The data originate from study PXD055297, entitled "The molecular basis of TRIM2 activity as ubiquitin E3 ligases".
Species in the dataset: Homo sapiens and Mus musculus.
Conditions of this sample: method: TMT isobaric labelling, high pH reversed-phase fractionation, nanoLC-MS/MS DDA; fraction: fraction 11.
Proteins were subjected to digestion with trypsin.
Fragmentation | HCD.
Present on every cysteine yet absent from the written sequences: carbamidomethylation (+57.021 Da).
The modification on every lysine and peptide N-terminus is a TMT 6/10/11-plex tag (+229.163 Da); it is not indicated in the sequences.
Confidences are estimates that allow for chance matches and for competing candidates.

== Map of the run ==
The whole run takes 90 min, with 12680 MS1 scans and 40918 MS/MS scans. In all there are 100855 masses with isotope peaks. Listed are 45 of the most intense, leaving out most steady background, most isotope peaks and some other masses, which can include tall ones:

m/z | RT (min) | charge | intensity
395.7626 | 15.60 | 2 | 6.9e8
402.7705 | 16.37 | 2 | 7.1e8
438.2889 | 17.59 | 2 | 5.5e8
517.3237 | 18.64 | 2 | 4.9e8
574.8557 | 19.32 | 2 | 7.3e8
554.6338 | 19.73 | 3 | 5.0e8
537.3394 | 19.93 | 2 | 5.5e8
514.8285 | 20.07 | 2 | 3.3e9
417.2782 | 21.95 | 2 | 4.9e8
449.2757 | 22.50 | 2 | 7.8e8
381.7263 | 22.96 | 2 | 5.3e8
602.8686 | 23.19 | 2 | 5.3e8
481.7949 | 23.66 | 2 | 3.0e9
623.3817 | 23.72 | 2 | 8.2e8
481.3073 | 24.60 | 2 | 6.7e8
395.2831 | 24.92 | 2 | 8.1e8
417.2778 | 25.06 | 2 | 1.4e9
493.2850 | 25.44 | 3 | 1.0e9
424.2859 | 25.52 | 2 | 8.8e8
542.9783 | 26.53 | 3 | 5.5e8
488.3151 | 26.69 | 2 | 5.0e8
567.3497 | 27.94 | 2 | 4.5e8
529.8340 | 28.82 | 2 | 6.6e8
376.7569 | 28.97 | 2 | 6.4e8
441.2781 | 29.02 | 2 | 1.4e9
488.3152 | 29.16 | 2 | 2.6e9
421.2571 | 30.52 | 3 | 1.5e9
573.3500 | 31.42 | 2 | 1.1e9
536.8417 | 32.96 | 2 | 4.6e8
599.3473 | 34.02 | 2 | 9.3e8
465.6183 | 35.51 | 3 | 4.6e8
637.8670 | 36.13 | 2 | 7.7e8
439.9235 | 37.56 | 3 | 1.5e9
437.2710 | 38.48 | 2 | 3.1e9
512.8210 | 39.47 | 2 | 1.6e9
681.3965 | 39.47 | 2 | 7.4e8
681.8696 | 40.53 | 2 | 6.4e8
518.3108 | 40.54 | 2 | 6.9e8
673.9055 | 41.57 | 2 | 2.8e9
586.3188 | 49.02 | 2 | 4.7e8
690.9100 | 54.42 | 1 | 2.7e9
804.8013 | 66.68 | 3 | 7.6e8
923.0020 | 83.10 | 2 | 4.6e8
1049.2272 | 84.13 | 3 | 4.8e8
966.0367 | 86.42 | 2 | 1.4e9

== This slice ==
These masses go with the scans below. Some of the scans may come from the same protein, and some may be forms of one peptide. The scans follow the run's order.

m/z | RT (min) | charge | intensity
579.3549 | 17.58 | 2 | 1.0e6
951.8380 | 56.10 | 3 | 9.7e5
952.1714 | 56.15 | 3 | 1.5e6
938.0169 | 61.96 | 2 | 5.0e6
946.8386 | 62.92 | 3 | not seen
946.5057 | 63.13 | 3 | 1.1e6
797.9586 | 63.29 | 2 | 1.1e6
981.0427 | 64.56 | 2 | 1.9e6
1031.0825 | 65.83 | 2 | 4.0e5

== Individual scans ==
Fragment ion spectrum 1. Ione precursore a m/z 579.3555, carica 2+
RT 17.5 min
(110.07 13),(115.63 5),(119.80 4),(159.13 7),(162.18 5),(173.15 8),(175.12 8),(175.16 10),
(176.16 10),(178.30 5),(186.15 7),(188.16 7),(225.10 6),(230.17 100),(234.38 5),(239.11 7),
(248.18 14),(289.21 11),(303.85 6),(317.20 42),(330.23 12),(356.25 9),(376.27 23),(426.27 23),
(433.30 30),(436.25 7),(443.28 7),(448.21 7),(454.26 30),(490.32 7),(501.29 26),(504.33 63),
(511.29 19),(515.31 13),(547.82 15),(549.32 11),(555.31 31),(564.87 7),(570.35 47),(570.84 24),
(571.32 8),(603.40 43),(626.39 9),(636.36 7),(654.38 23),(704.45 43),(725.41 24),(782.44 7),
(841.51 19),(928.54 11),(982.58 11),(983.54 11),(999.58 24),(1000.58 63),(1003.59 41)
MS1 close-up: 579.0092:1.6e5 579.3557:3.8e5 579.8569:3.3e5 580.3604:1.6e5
Peptide: SHTVAGK
Probability correct: 99%
Protein: Zinc transporter ZIP6 (Slc39a6, Q8C145)
Interpreted peaks: 110.07: Imm-H; 230.17: tag ion; 239.11: int HT; 289.21: a1; 317.20: b1; 376.27: y1; 426.27: a2; 433.30: y2; 436.25: b2-18; 454.26: b2; 504.33: y3; 555.31: b3; 570.35: p-18^2+; 570.84: p-17^2+; 603.40: y4; 654.38: b4; 704.45: y5; 725.41: b5; 782.44: b6; 841.51: y6

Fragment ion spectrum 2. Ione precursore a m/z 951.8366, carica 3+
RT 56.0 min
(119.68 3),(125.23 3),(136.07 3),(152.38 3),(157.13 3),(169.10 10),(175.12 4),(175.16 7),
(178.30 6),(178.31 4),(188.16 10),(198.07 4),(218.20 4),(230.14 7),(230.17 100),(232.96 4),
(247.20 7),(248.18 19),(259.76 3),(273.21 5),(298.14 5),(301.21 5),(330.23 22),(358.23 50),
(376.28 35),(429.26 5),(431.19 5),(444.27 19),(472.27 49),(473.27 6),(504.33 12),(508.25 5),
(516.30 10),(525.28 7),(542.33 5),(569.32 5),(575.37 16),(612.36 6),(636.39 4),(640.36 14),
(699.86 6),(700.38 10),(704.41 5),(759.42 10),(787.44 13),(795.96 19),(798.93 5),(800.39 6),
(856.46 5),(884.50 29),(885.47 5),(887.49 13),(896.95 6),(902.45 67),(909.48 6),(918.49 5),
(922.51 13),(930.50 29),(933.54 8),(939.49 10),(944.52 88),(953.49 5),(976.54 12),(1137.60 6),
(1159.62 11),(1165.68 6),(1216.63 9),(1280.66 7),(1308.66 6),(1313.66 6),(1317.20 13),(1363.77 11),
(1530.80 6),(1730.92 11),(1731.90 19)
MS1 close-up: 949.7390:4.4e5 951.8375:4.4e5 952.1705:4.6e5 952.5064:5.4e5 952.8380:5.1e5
Peptide: QNPAFDPAEARPTPALPM[+15.9949]EAQK
Probability correct: 99%
Protein: Chromosome alignment-maintaining phosphoprotein 1 (Champ1, Q8K327)
Interpreted peaks: 230.17: tag ion; 298.14: int PAE; 330.23: a1; 358.23: b1; 376.28: y1; 431.19: int PAFD; 444.27: a2; 472.27: b2; 504.33: y2; 525.28: int PAEAR; 569.32: b3; 575.37: y3; 640.36: b4; 704.41: y4; 787.44: b5; 884.50: y6-64; 896.95: b15^2+; 902.45: b6; 930.50: p-64^3+; 1165.68: y9-64; 1363.77: y11-64

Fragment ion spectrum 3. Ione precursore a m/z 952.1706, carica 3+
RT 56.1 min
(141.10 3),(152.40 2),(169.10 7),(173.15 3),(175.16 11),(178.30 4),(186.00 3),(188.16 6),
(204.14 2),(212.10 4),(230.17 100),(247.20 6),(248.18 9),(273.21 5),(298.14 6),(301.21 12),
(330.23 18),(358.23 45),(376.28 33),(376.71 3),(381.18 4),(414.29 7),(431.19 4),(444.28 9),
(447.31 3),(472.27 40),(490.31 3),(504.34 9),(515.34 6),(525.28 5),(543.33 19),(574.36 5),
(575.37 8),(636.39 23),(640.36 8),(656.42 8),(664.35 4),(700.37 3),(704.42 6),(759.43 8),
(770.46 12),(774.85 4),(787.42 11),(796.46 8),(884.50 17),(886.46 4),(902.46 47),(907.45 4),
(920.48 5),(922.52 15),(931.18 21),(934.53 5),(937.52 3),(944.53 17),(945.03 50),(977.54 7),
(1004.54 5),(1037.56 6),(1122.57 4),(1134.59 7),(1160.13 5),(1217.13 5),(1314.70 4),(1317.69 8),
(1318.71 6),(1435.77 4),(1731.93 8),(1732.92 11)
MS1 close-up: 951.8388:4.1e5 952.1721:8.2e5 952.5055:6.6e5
Peptide: QNPAFDPAEARPTPALPM[+15.9949]EAQK at M+1
Probability correct: 85%
Protein: Chromosome alignment-maintaining phosphoprotein 1 (Champ1, Q8K327)
Interpreted peaks: 230.17: tag ion; 298.14: int PAE; 330.23: a1; 358.23: b1; 376.28: y1; 431.19: int PAFD; 444.28: a2; 472.27: b2; 504.34: y2; 525.28: int PAEAR; 575.37: y3; 640.36: b4; 704.42: y4; 759.43: a5; 787.42: b5; 884.50: y6-64; 902.46: b6; 1134.59: y19-17^2+

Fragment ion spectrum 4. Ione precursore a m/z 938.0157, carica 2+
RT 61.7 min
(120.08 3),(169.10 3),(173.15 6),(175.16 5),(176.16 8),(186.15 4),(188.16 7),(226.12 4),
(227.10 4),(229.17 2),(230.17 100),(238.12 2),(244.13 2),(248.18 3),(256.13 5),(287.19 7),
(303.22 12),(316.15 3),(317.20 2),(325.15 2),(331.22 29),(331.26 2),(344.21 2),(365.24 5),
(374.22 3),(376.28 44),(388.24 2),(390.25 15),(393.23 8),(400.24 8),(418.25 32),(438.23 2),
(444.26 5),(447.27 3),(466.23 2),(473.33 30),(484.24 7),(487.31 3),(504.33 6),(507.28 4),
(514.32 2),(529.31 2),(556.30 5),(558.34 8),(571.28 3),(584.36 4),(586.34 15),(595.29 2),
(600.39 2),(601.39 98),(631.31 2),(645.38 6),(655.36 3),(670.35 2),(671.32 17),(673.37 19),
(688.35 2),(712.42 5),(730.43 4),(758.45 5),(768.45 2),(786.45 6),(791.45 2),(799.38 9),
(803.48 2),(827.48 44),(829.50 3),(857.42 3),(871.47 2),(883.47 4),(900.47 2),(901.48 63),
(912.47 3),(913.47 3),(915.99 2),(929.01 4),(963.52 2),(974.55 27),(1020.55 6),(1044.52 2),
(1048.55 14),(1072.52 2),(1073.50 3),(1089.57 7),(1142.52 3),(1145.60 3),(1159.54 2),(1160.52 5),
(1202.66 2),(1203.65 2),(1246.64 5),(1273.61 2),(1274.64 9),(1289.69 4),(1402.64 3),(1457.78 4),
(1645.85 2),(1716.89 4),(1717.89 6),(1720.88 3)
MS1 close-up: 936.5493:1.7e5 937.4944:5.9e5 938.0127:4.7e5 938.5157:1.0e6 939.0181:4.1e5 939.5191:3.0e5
Peptide: TSPASLDFPEPQK
Probability correct: 99%
Protein: Chromosome alignment-maintaining phosphoprotein 1 (Champ1, Q8K327)
Interpreted peaks: 120.08: Imm-F; 169.10: int PA; 226.12: int PQ; 227.10: int PE; 230.17: tag ion; 238.12: int SPA-18; 256.13: int SPA; 303.22: a1; 316.15: int SLD; 331.22: b1; 376.28: y1; 390.25: a2; 400.24: b2-18; 418.25: b2; 484.24: int PASLD; 487.31: a3; 504.33: y2; 558.34: a4; 584.36: y3-17; 586.34: b4; 601.39: y3; 631.31: int PASLDF; 645.38: a5; 655.36: b5-18; 673.37: b5; 712.42: y4-18; 730.43: y4; 768.45: b6-18; 786.45: b6; 827.48: y5; 883.47: b7-18; 901.48: b7; 929.01: p-18^2+; 974.55: y6; 1020.55: a8; 1048.55: b8; 1089.57: y7; 1145.60: b9; 1202.66: y8; 1246.64: a10; 1274.64: b10; 1289.69: y9; 1457.78: y11

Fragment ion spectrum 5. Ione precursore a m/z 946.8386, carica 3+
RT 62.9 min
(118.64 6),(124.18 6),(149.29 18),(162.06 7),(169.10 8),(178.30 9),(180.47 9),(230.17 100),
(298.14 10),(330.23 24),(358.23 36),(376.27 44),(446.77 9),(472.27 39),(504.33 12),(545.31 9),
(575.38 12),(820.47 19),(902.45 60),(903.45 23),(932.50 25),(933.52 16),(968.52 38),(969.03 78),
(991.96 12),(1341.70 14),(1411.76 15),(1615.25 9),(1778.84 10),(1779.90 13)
Peptide: QNPAFDPAEARPTPALPMEAQK at M+1
Probability correct: 90%
Protein: Chromosome alignment-maintaining phosphoprotein 1 (Champ1, Q8K327)
Interpreted peaks: 169.10: int PA; 230.17: tag ion; 298.14: int PAE; 330.23: a1; 358.23: b1; 376.27: y1; 472.27: b2; 504.33: y2; 575.38: y3; 902.45: b6; 932.50: y6; 968.52: y16^2+; 969.03: y16^2+ isotope; 1411.76: y11

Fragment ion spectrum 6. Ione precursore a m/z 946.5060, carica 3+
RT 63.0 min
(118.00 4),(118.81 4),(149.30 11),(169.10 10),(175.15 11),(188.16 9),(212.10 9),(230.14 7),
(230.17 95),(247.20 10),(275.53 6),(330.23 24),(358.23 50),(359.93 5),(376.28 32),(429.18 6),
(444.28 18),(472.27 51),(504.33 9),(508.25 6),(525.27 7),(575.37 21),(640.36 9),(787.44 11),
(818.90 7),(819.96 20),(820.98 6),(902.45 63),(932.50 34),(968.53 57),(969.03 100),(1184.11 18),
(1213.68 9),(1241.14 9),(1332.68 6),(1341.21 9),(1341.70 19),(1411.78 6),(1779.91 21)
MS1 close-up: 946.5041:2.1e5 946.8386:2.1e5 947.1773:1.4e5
Compared with scan 2, this peptide measures about 15.99 Da lighter. The peaks in common include scan 2's b1, b2, b4, b5, b6, y1, y2 and y3.
Peptide: QNPAFDPAEARPTPALPMEAQK
Probability correct: 99%
Protein: Chromosome alignment-maintaining phosphoprotein 1 (Champ1, Q8K327)
Interpreted peaks: 169.10: int PA; 212.10: int NP; 230.17: tag ion; 330.23: a1; 358.23: b1; 376.28: y1; 429.18: int PMEA; 444.28: a2; 472.27: b2; 504.33: y2; 525.27: int PAEAR; 575.37: y3; 640.36: b4; 787.44: b5; 819.96: y13^2+; 902.45: b6; 932.50: y6; 968.53: y16^2+; 969.03: y16^2+ isotope; 1213.68: y9; 1411.78: y11

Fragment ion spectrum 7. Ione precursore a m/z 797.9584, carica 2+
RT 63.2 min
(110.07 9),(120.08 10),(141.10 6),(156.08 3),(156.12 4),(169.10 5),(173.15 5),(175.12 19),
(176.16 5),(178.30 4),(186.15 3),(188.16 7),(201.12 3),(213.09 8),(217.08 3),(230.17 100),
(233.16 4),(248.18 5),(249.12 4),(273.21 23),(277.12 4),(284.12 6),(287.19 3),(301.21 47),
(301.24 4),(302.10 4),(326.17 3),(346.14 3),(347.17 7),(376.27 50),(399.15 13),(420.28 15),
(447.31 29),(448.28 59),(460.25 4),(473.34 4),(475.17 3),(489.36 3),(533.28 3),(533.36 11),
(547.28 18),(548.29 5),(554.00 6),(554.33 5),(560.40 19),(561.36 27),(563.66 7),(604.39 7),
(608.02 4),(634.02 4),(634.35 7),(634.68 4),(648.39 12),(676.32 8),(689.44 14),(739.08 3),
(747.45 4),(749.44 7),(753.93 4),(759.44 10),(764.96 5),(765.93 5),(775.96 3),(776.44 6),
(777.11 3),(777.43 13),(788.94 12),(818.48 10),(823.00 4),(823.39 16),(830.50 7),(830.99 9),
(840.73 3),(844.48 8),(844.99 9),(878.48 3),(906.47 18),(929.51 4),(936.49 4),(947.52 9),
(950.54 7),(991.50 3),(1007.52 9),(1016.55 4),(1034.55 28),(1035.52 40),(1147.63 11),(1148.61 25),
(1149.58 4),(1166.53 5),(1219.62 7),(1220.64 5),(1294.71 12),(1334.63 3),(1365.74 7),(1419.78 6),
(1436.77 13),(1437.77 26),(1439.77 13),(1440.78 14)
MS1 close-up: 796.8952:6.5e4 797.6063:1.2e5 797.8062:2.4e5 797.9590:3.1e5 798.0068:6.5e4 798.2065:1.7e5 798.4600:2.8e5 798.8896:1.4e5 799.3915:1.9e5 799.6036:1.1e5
Peptide: AFISEEEIAK
Probability correct: 99%
Protein: Chromosome alignment-maintaining phosphoprotein 1 (Champ1, Q8K327)
Interpreted peaks: 120.08: Imm-F; 201.12: int IS; 217.08: int SE; 230.17: tag ion; 273.21: a1; 301.21: b1; 376.27: y1; 420.28: a2; 447.31: y2; 448.28: b2; 475.17: int SEEE; 533.36: a3; 560.40: y3; 561.36: b3; 648.39: b4; 689.44: y4; 749.44: a5; 777.43: b5; 788.94: p-18^2+; 818.48: y5; 878.48: a6; 906.47: b6; 929.51: y6-18; 947.52: y6; 1007.52: a7; 1016.55: y7-18; 1034.55: y7; 1035.52: b7; 1147.63: y8; 1148.61: b8; 1294.71: y9

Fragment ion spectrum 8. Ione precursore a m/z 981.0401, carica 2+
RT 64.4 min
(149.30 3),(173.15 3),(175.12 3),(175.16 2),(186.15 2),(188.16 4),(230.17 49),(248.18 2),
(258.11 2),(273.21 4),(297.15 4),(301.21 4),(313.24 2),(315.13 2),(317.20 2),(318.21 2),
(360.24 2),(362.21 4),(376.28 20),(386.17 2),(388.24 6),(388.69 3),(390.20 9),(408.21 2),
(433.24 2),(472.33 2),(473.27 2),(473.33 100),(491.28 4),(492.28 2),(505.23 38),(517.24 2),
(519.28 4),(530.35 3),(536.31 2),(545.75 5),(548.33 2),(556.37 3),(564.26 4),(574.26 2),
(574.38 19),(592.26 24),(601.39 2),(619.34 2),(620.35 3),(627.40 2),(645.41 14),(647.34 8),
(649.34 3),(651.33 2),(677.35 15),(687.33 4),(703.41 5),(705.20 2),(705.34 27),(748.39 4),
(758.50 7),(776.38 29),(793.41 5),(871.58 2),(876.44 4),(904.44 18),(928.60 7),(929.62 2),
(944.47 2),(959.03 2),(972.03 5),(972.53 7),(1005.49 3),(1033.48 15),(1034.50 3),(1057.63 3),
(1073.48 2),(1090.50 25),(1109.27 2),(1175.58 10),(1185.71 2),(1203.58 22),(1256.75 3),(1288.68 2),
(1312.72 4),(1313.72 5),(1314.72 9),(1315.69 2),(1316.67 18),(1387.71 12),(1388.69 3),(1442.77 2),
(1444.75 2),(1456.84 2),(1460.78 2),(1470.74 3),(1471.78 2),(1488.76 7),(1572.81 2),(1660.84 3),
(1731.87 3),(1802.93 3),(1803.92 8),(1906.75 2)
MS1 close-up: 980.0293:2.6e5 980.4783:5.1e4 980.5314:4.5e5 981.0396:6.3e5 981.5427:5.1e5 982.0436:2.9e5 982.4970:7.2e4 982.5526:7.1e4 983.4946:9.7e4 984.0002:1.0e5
Peptide: CDSLAQEGLLATPK
Probability correct: 99%
Protein: Chromosome alignment-maintaining phosphoprotein 1 (Champ1, Q8K327)
Interpreted peaks: 230.17: tag ion; 258.11: int QE; 315.13: int QEG; 362.21: a1; 376.28: y1; 386.17: int AQEG; 390.20: b1; 473.33: y2; 505.23: b2; 556.37: y3-18; 564.26: a3; 574.38: y3; 592.26: b3; 627.40: y4-18; 645.41: y4; 677.35: a4; 687.33: b4-18; 705.34: b4; 748.39: a5; 758.50: y5; 776.38: b5; 871.58: y6; 876.44: a6; 904.44: b6; 928.60: y7; 972.03: p-18^2+; 972.53: p-17^2+; 1005.49: a7; 1033.48: b7; 1073.48: b8-17; 1090.50: b8; 1175.58: a9; 1185.71: y9; 1203.58: b9; 1288.68: a10; 1316.67: b10; 1387.71: b11; 1470.74: b12-18; 1488.76: b12
Probably co-isolated: ASMQPAQIAEGVGITTR (2+, m/z 980.03): 175.12: y1; 388.24: b2; 519.28: b3; 647.34: b4; 703.41: y7; 1312.72: y13

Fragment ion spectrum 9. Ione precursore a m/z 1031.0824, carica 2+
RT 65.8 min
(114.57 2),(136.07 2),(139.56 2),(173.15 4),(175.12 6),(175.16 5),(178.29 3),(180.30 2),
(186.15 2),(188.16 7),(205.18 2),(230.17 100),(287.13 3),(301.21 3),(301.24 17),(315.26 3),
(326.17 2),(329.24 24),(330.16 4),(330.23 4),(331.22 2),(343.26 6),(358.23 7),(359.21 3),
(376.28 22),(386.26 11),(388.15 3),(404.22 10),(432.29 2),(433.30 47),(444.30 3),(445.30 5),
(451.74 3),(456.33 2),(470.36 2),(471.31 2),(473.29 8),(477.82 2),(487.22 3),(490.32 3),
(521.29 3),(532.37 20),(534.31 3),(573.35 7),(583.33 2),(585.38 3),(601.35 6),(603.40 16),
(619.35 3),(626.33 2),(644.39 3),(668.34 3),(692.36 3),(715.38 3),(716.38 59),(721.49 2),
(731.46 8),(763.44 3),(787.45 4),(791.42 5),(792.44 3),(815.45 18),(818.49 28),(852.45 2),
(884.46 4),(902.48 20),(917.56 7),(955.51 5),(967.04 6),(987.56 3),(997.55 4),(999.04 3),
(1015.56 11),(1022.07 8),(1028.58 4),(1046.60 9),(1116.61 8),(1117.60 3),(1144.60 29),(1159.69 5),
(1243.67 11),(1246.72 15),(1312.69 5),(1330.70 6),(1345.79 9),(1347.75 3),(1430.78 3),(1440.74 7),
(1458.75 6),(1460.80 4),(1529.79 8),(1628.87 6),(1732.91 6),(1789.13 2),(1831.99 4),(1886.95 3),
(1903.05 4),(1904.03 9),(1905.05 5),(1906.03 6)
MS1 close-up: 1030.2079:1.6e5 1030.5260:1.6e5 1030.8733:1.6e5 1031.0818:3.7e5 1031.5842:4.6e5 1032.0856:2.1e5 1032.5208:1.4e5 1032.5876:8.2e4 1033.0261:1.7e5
Peptide: VGSQDVSLEVSQAVGK
Probability correct: 99%
Protein: Terminal nucleotidyltransferase 4B (Tent4b, Q68ED3)
Interpreted peaks: 230.17: tag ion; 287.13: int SQA; 301.24: a1; 329.24: b1; 330.16: int SLE; 376.28: y1; 386.26: b2; 388.15: int GSQD; 433.30: y2; 445.30: a3; 473.29: b3; 532.37: y3; 573.35: a4; 601.35: b4; 603.40: y4; 716.38: b5; 731.46: y5; 787.45: a6; 815.45: b6; 818.49: y6; 884.46: b7-18; 902.48: b7; 917.56: y7; 997.55: b8-18; 1015.56: b8; 1022.07: p-18^2+; 1028.58: y8-18; 1046.60: y8; 1116.61: a9; 1144.60: b9; 1159.69: y9; 1243.67: b10; 1246.72: y10; 1312.69: b11-18; 1330.70: b11; 1345.79: y11; 1458.75: b12; 1460.80: y12; 1529.79: b13; 1628.87: b14

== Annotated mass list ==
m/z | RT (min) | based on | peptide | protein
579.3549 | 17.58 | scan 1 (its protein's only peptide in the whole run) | SHTVAGK | Slc39a6 (rests on one peptide)
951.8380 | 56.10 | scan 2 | QNPAFDPAEARPTPALPM[+15.9949]EAQK | Champ1
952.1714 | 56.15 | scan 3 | QNPAFDPAEARPTPALPM[+15.9949]EAQK at M+1 | Champ1
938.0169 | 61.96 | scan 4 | TSPASLDFPEPQK | Champ1
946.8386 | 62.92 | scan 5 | QNPAFDPAEARPTPALPMEAQK at M+1 | Champ1
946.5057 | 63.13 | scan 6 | QNPAFDPAEARPTPALPMEAQK | Champ1
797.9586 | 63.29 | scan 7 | AFISEEEIAK | Champ1
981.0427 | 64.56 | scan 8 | CDSLAQEGLLATPK | Champ1
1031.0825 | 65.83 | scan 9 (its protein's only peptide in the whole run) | VGSQDVSLEVSQAVGK | Tent4b (rests on one peptide)

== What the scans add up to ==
- Scans 2, 3, 4, 5, 6, 7 and 8: 4 peptides of Chromosome alignment-maintaining phosphoprotein 1 (Champ1, Q8K327). These scans cover residues 115-136, 447-459, 582-595 and 681-690 of its 802 residues.